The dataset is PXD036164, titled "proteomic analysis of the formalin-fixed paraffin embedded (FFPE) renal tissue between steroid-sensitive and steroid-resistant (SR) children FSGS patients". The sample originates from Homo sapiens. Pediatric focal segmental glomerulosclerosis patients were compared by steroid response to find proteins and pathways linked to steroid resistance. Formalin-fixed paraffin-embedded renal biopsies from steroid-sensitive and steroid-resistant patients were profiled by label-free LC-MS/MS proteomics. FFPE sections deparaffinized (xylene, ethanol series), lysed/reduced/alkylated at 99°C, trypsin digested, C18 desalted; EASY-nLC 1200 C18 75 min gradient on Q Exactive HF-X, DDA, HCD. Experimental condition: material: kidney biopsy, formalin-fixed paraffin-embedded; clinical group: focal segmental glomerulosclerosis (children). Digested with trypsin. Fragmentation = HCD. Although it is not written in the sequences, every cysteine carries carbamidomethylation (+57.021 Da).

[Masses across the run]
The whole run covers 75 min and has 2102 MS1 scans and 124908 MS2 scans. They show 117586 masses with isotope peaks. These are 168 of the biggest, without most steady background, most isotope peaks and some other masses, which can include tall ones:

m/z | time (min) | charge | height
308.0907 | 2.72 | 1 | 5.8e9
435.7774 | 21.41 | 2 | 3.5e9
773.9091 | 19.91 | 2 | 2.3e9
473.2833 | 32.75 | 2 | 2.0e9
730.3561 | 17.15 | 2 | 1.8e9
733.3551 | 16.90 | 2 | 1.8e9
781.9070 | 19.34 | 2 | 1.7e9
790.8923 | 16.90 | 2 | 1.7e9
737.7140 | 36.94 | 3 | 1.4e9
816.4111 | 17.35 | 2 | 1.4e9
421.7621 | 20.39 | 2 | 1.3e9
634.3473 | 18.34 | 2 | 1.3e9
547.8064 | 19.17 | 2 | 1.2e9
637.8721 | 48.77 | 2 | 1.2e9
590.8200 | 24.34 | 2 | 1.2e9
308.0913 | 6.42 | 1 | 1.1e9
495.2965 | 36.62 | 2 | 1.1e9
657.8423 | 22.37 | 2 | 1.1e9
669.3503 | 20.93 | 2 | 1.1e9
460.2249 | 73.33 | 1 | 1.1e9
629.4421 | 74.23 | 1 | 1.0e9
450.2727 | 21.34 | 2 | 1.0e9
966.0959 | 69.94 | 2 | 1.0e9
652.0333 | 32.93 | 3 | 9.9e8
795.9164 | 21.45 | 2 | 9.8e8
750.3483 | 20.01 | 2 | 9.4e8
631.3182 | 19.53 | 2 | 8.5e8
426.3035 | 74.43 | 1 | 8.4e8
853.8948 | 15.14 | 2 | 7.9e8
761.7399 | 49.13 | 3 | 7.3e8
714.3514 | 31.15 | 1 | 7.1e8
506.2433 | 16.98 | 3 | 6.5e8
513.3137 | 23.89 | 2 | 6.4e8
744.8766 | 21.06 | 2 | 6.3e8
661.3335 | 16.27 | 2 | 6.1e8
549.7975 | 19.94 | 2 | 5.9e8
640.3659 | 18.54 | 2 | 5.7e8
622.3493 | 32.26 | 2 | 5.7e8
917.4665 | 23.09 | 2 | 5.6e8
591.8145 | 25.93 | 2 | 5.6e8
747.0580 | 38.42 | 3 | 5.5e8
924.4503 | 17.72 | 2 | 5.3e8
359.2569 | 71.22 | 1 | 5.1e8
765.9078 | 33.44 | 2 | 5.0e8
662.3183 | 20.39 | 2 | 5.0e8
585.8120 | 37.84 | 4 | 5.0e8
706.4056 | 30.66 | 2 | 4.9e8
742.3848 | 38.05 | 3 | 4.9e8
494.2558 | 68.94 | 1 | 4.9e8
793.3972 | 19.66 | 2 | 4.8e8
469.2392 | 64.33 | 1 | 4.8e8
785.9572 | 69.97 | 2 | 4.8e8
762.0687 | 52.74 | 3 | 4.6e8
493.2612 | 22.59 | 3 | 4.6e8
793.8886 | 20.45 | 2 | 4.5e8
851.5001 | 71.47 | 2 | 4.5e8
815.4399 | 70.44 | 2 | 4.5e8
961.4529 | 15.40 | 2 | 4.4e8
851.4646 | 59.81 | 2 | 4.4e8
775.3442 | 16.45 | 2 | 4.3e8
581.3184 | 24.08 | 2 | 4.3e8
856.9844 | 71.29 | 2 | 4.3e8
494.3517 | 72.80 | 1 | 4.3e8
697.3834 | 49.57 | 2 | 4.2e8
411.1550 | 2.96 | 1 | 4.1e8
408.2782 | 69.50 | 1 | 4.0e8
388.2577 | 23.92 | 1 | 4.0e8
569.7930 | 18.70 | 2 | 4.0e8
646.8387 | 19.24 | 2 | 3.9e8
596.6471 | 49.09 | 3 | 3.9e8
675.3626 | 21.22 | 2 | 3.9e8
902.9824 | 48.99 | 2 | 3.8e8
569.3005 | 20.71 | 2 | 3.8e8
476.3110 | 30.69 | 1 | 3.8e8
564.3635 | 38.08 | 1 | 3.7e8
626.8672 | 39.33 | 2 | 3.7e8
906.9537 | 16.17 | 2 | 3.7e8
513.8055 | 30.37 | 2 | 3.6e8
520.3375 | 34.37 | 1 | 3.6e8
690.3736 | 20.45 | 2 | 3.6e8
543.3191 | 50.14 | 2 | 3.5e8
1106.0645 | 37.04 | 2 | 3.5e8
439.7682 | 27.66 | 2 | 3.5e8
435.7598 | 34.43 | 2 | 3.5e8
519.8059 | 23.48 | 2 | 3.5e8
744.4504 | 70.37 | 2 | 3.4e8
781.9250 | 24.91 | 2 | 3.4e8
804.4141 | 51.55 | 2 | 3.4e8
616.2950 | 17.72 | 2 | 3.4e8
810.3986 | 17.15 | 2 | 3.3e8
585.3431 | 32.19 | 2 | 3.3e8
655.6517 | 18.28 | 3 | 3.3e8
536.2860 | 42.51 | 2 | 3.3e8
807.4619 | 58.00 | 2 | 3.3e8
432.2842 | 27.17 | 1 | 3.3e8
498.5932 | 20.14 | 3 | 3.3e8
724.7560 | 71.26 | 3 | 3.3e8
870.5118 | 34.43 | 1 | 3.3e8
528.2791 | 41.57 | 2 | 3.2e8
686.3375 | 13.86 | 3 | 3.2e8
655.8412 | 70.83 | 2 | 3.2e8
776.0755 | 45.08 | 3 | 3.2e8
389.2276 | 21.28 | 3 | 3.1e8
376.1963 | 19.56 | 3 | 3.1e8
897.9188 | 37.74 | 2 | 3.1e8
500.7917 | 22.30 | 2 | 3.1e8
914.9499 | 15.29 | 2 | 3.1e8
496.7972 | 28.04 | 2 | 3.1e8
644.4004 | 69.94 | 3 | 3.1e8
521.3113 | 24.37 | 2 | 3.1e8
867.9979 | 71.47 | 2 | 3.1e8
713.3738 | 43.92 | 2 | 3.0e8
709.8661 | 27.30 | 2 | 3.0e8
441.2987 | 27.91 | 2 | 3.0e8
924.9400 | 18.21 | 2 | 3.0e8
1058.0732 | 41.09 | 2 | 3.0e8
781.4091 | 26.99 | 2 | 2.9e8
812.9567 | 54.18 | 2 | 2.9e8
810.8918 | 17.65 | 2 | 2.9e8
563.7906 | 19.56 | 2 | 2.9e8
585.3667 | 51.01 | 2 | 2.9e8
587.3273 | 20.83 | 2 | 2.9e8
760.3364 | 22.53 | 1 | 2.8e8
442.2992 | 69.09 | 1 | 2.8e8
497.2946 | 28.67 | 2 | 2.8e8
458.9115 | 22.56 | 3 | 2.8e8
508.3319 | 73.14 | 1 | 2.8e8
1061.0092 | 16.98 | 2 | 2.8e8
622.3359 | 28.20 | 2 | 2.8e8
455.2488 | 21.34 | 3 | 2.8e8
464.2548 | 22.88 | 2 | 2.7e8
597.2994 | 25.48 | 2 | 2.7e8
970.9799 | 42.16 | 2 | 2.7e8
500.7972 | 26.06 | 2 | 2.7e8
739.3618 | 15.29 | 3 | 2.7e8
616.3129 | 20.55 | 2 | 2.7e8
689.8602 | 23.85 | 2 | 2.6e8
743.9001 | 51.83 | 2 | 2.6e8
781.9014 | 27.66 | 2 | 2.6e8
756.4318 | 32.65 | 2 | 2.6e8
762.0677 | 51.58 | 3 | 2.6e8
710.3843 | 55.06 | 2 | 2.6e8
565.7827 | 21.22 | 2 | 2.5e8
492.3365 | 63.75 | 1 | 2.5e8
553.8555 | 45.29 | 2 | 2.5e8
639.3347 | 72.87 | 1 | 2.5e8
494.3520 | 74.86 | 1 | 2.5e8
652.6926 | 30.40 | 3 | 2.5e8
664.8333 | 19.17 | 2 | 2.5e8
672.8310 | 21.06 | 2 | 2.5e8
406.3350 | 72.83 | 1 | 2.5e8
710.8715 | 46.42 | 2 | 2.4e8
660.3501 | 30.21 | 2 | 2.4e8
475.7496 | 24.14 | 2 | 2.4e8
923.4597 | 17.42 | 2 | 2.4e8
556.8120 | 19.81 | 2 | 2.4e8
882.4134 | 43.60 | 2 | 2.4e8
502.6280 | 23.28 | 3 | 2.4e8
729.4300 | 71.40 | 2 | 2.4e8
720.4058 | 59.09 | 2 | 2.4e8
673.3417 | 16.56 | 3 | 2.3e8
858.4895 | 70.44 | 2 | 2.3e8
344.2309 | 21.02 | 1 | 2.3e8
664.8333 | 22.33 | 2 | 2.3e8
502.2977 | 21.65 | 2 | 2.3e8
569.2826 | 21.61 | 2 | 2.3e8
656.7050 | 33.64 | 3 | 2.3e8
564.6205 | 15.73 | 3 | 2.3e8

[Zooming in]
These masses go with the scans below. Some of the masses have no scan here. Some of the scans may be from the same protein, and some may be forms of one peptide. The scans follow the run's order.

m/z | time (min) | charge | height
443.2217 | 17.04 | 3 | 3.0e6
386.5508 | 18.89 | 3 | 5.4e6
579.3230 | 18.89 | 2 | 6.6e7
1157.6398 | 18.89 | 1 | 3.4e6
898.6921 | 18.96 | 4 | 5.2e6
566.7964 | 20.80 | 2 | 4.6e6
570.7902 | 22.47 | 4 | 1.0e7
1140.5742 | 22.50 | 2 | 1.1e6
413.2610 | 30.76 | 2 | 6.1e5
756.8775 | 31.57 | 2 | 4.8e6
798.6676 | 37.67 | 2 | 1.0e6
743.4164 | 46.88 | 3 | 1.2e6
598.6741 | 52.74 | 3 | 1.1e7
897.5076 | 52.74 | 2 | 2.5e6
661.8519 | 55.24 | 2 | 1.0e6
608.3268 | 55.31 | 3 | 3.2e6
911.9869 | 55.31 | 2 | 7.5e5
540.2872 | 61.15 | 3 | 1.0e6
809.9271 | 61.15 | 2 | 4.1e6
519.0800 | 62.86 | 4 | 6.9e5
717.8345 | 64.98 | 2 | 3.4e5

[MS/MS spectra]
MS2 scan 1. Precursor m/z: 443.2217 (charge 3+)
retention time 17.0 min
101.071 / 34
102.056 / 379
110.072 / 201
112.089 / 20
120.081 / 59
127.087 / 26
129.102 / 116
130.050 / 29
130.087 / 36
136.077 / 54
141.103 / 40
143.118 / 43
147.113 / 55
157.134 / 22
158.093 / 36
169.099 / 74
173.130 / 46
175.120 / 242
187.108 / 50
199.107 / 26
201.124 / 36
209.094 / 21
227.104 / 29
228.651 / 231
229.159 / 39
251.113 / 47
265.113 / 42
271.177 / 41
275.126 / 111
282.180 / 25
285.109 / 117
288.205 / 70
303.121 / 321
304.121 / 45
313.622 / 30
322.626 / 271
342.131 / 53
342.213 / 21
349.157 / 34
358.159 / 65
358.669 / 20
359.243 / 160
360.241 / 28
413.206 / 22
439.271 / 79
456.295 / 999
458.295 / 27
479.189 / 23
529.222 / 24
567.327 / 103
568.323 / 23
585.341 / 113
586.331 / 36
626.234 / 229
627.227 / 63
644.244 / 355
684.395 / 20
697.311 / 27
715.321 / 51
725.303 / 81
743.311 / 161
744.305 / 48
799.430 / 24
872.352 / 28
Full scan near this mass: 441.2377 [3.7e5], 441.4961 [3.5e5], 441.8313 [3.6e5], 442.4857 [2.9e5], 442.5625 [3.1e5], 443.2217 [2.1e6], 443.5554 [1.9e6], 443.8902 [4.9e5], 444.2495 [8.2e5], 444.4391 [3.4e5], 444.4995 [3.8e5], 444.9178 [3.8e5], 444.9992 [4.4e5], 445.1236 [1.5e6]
Marked peaks:
175.120 y1 +R
456.295 y4 +ALP
228.651 y4++
585.341 y5 +E
743.311 b6
872.352 b7 +E
158.093 y1-NH3
439.271 y4-NH3
567.327 y5-H2O
725.303 b6-H2O
157.134 a2
715.321 a6
282.180 internal ALP
102.056 immonium E
112.089 immonium R-NH3
136.077 immonium Y
Possible peptides: {"ALTYM[+15.9949]M[+15.9949]EALPR": "60%", "ALTYM[+15.9949]M[+15.9949]EAPLR": "20%"}
These differ by one swap of neighbours.
Source protein: E3 ubiquitin-protein ligase TRIP12 (TRIP12, Q14669), if the peptide is right

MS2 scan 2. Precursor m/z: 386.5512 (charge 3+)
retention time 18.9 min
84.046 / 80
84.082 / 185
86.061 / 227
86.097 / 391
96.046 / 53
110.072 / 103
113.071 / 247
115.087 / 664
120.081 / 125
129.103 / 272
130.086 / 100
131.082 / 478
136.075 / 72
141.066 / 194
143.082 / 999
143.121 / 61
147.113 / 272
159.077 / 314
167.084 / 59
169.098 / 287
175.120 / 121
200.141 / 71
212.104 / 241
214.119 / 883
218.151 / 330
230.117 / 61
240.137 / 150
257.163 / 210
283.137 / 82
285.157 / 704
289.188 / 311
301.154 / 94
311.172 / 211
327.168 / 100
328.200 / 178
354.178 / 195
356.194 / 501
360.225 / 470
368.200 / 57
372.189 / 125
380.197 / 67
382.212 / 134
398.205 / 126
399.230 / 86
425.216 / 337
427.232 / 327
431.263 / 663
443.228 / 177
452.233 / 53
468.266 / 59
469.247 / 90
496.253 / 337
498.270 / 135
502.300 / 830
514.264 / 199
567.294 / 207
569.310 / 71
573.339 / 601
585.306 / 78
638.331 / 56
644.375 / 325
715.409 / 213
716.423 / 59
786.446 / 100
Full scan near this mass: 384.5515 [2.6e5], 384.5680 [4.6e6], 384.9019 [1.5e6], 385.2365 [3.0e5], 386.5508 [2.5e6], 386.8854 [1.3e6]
Marked peaks:
175.120 y1 +R
786.446 y7
301.154 b3 +AQT
372.189 b4 +A
469.247 b5 +P
443.228 y4-NH3
283.137 b3-H2O
354.178 b4-H2O
84.046 immonium Q-NH3
84.082 immonium K-NH3
Possible peptides: {"AQTAPTKTSPR": "90%"}
Source protein: E3 ubiquitin-protein ligase TRIP12 (TRIP12, Q14669)

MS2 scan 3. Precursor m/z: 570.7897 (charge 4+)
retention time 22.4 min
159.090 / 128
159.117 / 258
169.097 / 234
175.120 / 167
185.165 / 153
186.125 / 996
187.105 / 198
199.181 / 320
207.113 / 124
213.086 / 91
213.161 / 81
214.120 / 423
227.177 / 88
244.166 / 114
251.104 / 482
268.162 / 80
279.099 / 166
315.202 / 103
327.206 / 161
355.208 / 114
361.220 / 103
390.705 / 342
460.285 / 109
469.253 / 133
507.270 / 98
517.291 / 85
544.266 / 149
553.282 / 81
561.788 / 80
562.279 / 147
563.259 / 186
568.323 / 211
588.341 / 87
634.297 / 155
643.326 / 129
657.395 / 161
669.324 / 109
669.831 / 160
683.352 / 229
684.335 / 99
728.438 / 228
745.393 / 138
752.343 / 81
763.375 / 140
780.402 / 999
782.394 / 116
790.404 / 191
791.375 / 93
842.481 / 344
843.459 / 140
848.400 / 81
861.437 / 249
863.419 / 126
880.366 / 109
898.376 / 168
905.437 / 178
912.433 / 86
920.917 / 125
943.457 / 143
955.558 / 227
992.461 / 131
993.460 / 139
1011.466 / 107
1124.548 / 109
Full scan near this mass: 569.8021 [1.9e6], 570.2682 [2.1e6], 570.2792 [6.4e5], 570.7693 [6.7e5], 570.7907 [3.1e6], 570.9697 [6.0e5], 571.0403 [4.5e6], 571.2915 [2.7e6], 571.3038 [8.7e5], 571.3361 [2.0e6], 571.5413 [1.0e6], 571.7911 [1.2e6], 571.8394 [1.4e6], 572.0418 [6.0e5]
Marked peaks:
355.208 y3 +HAK
469.253 y4 +N
568.323 y5 +V
683.352 y6 +D
780.402 y7 +P
390.705 y7++
943.457 y8 +Y
920.917 y16++
214.120 b2 +NV
327.206 b3 +I
669.324 b12++
763.375 y7-NH3
848.400 b15-NH3++
186.125 a2
563.259 internal PDVNH
634.297 internal PDVNHA
159.090 immonium W
669.831 b12++ 13C
Possible peptides: {"NVIIWGNHSSTQYPDVNHAK": "90%"}
Source protein: Malate dehydrogenase, cytoplasmic (MDH1, P40925)
Apparently also in the isolation window: SVINASAAIAPK/2 at m/z 571.34, with y2 244.166, y3 315.202, y7 657.395, y9 842.481, y10 955.558

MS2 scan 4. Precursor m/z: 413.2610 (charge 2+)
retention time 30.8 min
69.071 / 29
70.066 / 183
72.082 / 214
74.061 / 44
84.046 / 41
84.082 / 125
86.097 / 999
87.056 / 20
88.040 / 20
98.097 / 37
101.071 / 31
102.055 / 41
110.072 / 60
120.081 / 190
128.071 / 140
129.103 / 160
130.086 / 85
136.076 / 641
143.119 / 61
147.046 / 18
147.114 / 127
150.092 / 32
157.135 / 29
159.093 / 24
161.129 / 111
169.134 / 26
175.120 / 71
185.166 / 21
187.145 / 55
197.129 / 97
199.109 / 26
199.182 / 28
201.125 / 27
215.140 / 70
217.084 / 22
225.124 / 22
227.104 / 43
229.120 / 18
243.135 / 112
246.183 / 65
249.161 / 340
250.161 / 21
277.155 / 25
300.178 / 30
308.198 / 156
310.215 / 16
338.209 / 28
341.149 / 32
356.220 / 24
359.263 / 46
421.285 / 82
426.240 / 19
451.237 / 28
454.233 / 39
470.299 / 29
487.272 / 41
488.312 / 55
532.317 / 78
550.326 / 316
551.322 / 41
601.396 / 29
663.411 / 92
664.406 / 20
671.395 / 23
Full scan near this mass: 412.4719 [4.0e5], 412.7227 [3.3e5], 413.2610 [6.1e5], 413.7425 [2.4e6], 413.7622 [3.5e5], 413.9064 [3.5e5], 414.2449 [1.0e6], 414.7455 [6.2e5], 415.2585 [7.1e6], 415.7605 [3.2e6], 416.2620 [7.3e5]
Marked peaks:
147.114 y1 +K
359.263 y3 +VL
488.312 y4 +E
601.396 y5 +L
225.124 b2 +[-17.0265]-QI
338.209 b3 +L
129.103 y1-H2O
130.086 y1-NH3
470.299 y4-H2O
84.046 a1
197.129 a2
310.215 a3
356.220 internal ILE
72.082 immonium V
84.082 immonium K-NH3
86.097 immonium L/I
101.071 immonium Q
102.055 immonium E
Possible peptides: {"[-17.0265]-QILEVLK": "50%", "[-17.0265]-QLIEVLK": "50%"}
The sequence fits with Ile and with Leu.
Source protein: PX domain-containing protein kinase-like protein (PXK, Q7Z7A4) (or a close relative)

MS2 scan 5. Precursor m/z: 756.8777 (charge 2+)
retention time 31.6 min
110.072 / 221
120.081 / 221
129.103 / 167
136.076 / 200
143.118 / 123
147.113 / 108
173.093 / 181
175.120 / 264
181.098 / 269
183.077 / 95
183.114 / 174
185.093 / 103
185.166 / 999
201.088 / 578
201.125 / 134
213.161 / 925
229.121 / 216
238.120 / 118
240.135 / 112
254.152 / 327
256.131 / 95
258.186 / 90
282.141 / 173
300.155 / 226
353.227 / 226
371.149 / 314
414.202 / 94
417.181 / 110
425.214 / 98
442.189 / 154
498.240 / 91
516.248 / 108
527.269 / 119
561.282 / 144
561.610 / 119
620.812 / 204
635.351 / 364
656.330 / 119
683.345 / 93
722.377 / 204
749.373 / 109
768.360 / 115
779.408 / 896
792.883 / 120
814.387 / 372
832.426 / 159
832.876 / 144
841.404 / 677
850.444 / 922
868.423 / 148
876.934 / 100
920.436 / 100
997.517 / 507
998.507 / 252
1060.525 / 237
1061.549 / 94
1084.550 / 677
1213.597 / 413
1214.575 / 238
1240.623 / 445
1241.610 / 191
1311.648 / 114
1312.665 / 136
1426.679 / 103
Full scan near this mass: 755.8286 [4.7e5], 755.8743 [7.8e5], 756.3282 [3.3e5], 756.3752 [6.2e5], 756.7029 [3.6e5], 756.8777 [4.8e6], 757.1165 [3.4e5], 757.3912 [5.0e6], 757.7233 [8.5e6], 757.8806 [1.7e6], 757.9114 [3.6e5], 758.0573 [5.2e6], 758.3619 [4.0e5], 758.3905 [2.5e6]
Marked peaks:
175.120 y1 +R
425.214 y3 +SY
635.351 y5 +PL
722.377 y6 +S
779.408 y7 +G
850.444 y8 +A
997.517 y9 +F
1084.550 y10 +S
1213.597 y11 +E
1312.665 y12 +V
201.088 b2 +EA
300.155 b3 +V
832.426 y8-H2O
683.345 y13-H2O++
183.077 b2-H2O
282.141 b3-H2O
173.093 a2
183.114 internal LS-H2O
185.093 internal SP
201.125 internal LS
229.121 internal VE
120.081 immonium F
136.076 immonium Y
Possible peptides: {"EAVESFAGSPLSYR": "99%"}
Source protein: Pyruvate kinase PKLR (PKLR, P30613)

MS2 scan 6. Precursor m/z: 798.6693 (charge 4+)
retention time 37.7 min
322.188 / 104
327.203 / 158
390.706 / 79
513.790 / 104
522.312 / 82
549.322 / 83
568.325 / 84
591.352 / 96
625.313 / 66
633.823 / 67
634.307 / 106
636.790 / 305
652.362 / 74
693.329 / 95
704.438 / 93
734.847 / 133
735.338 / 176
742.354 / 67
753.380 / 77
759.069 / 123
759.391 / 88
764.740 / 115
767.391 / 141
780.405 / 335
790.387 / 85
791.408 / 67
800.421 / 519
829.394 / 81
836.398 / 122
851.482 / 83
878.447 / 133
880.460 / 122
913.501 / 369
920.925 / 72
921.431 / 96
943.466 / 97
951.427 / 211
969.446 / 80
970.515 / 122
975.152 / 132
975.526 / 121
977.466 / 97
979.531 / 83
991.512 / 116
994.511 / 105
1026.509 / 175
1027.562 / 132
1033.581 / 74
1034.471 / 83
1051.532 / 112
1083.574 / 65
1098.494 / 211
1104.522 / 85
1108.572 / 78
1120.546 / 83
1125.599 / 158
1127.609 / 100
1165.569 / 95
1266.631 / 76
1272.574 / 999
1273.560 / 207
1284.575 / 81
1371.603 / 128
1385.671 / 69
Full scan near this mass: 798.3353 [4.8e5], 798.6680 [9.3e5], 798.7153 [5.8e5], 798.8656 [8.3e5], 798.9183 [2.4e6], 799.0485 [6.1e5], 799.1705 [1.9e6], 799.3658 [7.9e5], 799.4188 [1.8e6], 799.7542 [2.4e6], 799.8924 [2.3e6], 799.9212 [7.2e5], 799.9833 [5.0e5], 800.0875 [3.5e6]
Marked peaks: no assignments
Possible peptides: unidentified

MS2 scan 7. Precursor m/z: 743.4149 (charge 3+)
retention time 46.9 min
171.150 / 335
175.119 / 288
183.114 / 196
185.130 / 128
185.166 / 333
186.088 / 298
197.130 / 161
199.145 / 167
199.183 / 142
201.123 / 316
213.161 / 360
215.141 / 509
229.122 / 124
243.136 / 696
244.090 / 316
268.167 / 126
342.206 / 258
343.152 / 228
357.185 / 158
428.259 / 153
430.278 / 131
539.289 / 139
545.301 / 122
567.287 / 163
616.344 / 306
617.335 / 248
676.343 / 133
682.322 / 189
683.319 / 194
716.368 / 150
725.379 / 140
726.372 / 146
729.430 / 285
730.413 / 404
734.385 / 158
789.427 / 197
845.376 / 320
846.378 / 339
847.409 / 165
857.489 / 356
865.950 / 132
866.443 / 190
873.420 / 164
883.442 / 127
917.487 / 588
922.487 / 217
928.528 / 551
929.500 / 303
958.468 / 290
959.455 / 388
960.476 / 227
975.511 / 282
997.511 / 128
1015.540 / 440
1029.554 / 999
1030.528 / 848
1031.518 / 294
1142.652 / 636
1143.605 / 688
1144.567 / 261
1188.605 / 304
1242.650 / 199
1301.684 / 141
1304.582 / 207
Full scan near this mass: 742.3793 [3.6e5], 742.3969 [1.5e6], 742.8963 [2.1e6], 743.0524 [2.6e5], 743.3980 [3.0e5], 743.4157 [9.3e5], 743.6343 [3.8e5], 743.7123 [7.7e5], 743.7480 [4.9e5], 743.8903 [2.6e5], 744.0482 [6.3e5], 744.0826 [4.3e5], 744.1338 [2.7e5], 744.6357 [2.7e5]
Marked peaks:
716.368 y11++
865.950 y14++ +TVV
922.487 y15++ +L
1015.540 y17++ +SV
199.145 b2 +VV
734.385 y6-H2O
268.167 b3-H2O
730.413 b13-NH3++
171.150 a2
Possible peptides: {"VVSVLTVVHQDWLNGK[+14.0157]EYK": "25%", "VVSVLTVVHQDWLNGKE[+14.0157]YK": "10%"}
These differ only in where the modification sits.
Source protein: Immunoglobulin heavy constant gamma 2 (IGHG2, P01859), if the peptide is right

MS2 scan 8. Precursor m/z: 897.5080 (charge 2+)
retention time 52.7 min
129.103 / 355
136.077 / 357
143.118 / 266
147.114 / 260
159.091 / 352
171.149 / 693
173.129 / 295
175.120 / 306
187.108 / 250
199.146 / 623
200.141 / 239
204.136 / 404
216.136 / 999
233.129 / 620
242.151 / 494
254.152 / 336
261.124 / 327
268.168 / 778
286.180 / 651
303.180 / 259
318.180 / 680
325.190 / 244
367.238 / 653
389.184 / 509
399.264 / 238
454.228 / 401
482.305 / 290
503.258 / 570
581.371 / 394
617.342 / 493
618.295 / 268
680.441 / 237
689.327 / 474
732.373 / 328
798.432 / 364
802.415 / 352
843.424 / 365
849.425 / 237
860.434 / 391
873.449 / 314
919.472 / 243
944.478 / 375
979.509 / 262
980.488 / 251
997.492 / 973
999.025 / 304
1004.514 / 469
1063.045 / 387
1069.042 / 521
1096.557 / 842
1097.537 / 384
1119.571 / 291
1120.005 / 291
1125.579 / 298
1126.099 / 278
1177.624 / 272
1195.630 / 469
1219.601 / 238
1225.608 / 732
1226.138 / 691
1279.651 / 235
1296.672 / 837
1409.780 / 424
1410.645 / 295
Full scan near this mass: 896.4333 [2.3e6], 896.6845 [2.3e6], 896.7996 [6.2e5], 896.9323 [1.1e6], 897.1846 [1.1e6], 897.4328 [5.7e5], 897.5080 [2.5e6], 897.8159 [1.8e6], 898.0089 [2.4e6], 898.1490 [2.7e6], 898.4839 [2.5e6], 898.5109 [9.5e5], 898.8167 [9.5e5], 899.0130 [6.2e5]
Marked peaks:
147.114 y1 +K
204.136 y2 +G
318.180 y3 +N
617.342 y5 +WL
732.373 y6 +D
860.434 y7 +Q
997.492 y8 +H
1096.557 y9 +V
1195.630 y10 +V
1296.672 y11 +T
1409.780 y12 +L
798.432 y14++ +SV
199.146 b2 +VV
286.180 b3 +S
129.103 y1-H2O
187.108 y2-NH3
1177.624 y10-H2O
1279.651 y11-NH3
268.168 b3-H2O
367.238 b4-H2O
581.371 b6-H2O
680.441 b7-H2O
171.149 a2
399.264 internal VSVL
159.091 immonium W
Possible peptides: {"VVSVLTVVHQDWLNGK": "99%"}
Source protein: Immunoglobulin heavy constant gamma 2 (IGHG2, P01859)

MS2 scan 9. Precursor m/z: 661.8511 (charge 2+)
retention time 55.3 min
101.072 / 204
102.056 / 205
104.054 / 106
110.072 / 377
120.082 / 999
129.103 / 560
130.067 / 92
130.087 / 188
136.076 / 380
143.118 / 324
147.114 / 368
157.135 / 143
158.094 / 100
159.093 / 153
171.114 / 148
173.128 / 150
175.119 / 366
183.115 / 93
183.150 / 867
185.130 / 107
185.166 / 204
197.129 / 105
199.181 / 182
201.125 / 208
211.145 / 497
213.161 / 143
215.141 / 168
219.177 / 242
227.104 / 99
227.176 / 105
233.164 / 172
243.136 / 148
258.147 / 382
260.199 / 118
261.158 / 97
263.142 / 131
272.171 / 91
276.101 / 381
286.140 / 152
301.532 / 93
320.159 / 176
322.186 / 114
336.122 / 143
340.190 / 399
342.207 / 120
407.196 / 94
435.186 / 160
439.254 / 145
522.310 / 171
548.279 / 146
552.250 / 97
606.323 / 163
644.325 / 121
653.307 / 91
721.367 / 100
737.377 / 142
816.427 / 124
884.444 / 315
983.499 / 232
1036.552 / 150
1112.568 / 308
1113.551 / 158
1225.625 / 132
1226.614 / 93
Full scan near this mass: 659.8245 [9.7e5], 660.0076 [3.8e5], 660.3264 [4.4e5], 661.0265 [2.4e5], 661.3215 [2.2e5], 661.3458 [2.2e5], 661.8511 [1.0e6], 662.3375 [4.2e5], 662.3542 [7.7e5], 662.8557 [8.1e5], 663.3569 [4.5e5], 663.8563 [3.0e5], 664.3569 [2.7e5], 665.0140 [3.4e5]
Marked peaks:
147.114 y1 +K
260.199 y2 +L
606.323 y5 +CSV
737.377 y6 +M
884.444 y7 +F
983.499 y8 +V
1112.568 y9 +E
1225.625 y10 +L
211.145 b2 +PL
340.190 b3 +E
439.254 b4 +V
129.103 y1-H2O
130.087 y1-NH3
548.279 y9-NH3++
183.150 a2
342.207 internal LEV
102.056 immonium E
104.054 immonium M
120.082 immonium F
Possible peptides: {"PLEVFMCSVLK": "99%"}
Source protein: Small COPII coat GTPase SAR1B (SAR1B, Q9Y6B6)

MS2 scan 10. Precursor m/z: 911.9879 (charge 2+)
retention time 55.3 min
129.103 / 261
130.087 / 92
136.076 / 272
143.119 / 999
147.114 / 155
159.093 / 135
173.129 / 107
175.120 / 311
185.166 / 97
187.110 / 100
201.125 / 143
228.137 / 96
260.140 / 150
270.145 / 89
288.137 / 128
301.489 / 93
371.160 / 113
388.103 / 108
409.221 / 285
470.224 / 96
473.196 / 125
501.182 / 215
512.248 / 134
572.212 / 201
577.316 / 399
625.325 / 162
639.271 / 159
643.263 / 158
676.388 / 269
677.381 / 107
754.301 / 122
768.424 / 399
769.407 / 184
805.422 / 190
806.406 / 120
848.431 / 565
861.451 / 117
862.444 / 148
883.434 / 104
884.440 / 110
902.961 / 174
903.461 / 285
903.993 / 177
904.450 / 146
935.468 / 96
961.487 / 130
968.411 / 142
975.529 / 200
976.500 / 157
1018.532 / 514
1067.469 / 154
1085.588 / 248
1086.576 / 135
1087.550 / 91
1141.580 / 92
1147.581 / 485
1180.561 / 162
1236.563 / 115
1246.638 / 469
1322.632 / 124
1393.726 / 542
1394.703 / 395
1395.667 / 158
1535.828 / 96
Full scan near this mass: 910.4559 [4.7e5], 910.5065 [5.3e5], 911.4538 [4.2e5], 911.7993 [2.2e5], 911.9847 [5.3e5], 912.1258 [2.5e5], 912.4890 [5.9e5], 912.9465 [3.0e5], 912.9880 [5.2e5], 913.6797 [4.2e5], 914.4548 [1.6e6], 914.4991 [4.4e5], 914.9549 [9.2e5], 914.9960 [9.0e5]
Marked peaks:
175.120 y1 +R
409.221 y3 +FS
848.431 y7
1018.532 y9 +GL
1147.581 y10 +E
1246.638 y11 +V
1393.726 y12 +F
1535.828 y13 +K[+14.0157]
768.424 y13++
861.451 y14++ +W
288.137 b2 +TW
577.316 b4 +K[+14.0157]F
676.388 b5 +V
805.422 b6 +E
862.444 b7 +G
975.529 b8 +L
260.140 a2
902.961 precursor-H2O++
903.461 precursor-NH3++
228.137 internal IN
159.093 immonium W
Possible peptides: {"TWK[+14.0157]FVEGLPINDFSR": "90%"}
Source protein: Malate dehydrogenase, cytoplasmic (MDH1, P40925)

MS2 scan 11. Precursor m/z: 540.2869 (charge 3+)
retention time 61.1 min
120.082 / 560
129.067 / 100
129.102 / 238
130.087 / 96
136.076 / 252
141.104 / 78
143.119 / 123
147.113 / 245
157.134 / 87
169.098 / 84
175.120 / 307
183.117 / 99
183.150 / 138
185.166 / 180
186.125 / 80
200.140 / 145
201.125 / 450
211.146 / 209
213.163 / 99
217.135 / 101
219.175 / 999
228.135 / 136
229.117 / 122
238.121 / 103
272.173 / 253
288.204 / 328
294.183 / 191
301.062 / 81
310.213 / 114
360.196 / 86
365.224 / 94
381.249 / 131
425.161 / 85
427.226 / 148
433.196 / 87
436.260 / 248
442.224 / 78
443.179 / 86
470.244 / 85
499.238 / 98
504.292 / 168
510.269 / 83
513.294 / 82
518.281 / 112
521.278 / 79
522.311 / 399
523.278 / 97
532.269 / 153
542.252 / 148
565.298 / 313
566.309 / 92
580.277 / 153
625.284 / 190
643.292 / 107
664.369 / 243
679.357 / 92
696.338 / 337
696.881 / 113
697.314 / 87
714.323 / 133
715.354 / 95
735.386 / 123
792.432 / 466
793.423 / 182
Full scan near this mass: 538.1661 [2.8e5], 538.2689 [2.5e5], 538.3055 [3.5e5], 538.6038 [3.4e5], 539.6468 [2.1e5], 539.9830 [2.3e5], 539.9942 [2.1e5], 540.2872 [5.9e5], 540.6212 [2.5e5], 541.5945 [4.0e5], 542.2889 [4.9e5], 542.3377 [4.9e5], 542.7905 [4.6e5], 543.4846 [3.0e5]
Marked peaks:
147.113 y1 +K
294.183 y2 +F
365.224 y3 +A
436.260 y4 +A
565.298 y5 +E
664.369 y6 +V
792.432 y8 +GA
443.179 b4
542.252 b5 +V
643.292 b6 +T
714.323 b7 +A
129.102 y1-H2O
130.087 y1-NH3
425.161 b4-H2O
625.284 b6-H2O
228.135 internal GAV
120.082 immonium F
Possible peptides: {"DPTEVTAIGAVEAAFK": "99%"}
Source protein: Pyruvate kinase PKLR (PKLR, P30613)

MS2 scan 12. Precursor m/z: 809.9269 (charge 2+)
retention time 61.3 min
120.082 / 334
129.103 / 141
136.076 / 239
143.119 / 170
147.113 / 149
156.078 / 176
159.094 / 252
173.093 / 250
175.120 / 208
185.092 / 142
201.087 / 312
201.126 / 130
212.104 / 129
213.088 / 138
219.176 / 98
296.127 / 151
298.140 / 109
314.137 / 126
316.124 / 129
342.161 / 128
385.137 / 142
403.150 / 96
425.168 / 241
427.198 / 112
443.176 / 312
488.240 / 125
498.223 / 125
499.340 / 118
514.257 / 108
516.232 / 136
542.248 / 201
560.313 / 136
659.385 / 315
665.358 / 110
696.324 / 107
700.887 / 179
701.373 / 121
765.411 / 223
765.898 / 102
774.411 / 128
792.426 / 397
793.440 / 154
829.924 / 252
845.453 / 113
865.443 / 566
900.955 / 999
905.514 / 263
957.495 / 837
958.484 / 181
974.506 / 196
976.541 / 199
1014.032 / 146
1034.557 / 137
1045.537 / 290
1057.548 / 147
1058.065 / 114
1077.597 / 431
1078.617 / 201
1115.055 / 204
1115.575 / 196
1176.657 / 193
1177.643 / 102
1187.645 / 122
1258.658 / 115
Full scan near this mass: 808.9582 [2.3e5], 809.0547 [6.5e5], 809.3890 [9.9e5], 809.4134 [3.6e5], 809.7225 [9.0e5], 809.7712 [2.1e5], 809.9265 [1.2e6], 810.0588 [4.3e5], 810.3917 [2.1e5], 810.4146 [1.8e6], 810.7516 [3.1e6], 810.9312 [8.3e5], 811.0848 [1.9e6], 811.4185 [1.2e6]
Same neutral mass as scan 11, at another charge and at about the same time. Shared peaks include scan 11's b4, b5, y1 and y8.
Marked peaks:
147.113 y1 +K
792.426 y8
905.514 y9 +I
976.541 y10 +A
1077.597 y11 +T
1176.657 y12 +V
213.088 b2 +DP
314.137 b3 +T
443.176 b4 +E
542.248 b5 +V
129.103 y1-H2O
774.411 y8-H2O
296.127 b3-H2O
425.168 b4-H2O
696.324 b7-H2O
185.092 a2
120.082 immonium F
Possible peptides: {"DPTEVTAIGAVEAAFK": "99%"}
Source protein: Pyruvate kinase PKLR (PKLR, P30613)

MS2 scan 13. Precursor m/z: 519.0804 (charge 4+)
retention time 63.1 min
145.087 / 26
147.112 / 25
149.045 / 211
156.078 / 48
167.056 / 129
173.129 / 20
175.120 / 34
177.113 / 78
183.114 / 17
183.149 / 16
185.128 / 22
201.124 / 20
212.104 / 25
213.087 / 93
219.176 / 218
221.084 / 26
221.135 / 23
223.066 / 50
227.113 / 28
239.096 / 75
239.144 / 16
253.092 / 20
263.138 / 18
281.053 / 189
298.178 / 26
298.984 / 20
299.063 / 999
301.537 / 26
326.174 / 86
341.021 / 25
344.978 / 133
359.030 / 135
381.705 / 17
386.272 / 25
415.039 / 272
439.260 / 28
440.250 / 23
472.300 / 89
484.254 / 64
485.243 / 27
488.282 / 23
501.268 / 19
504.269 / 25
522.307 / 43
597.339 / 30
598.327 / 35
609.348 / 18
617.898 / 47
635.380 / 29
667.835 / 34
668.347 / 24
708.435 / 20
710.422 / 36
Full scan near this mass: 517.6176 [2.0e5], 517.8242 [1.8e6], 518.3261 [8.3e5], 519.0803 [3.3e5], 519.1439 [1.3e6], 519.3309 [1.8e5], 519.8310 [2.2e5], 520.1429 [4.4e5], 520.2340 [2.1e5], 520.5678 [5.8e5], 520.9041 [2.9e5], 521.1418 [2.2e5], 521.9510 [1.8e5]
Marked peaks: no assignments
Possible peptides: none found

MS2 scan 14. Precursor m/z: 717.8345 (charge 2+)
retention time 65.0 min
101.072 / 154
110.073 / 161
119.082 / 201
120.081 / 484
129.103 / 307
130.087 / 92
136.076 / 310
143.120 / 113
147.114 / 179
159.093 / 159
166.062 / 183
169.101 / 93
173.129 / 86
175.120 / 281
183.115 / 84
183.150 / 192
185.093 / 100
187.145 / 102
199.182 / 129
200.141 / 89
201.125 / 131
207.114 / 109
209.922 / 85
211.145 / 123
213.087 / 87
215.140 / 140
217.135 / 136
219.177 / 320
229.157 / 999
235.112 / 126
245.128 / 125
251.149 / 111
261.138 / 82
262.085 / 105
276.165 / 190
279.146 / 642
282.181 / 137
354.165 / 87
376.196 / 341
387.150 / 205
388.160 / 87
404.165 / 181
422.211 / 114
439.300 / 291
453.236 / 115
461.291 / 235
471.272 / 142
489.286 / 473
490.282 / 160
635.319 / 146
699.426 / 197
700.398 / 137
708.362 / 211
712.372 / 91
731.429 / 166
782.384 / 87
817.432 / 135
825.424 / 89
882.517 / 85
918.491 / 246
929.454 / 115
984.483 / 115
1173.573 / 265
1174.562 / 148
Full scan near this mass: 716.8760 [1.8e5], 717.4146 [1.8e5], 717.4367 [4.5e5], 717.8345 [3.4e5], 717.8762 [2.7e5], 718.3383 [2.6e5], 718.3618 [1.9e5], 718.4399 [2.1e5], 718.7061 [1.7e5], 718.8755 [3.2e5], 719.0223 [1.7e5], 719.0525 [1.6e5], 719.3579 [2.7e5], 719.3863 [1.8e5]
Marked peaks:
175.120 y1 +R
276.165 y2 +T
635.319 y5 +PFD
782.384 y6 +F
929.454 y7 +F
1173.573 y9 +PF
262.085 b2 +TC
120.081 immonium F
Possible peptides: {"TCPFFFPFDTR": "90%"}
Source protein: E3 ubiquitin-protein ligase TRIP12 (TRIP12, Q14669)

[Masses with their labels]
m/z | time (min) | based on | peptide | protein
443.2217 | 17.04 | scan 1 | ALTYM[+15.9949]M[+15.9949]EALPR (uncertain) | TRIP12, if the peptide is right
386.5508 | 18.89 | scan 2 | AQTAPTKTSPR | TRIP12
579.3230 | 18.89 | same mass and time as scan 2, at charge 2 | AQTAPTKTSPR | TRIP12
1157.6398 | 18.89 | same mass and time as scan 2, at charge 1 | AQTAPTKTSPR | TRIP12
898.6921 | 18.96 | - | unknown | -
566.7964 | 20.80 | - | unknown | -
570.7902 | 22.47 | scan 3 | NVIIWGNHSSTQYPDVNHAK | MDH1
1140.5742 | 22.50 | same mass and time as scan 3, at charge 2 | NVIIWGNHSSTQYPDVNHAK | MDH1
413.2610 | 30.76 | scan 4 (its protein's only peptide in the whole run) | [-17.0265]-QILEVLK (I or L uncertain) | PXK (or a close relative) (rests on one peptide)
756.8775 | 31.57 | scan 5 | EAVESFAGSPLSYR | PKLR
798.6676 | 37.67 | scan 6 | unknown | -
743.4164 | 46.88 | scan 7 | VVSVLTVVHQDWLNGK[+14.0157]EYK (only a guess) | IGHG2, if the peptide is right
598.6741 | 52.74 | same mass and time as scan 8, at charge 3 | VVSVLTVVHQDWLNGK | IGHG2
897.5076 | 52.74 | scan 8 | VVSVLTVVHQDWLNGK | IGHG2
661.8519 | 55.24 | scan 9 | PLEVFMCSVLK | SAR1B
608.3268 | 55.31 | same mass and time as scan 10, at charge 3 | TWK[+14.0157]FVEGLPINDFSR | MDH1
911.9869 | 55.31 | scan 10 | TWK[+14.0157]FVEGLPINDFSR | MDH1
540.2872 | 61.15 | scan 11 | DPTEVTAIGAVEAAFK | PKLR
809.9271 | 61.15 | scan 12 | DPTEVTAIGAVEAAFK | PKLR
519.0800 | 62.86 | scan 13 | unknown | -
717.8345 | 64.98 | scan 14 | TCPFFFPFDTR | TRIP12

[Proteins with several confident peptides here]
- Scans 2 and 14: 2 peptides of E3 ubiquitin-protein ligase TRIP12 (TRIP12, Q14669). These scans cover residues 1419-1429 and 1537-1547 of its 1992 residues. Scan 1 may belong here too.
- Scans 3 and 10: 2 peptides of Malate dehydrogenase, cytoplasmic (MDH1, P40925). These scans cover residues 180-199 and 296-310 of its 334 residues.
- Scans 5, 11 and 12: 2 peptides of Pyruvate kinase PKLR (PKLR, P30613). These scans cover residues 136-149 and 450-465 of its 574 residues.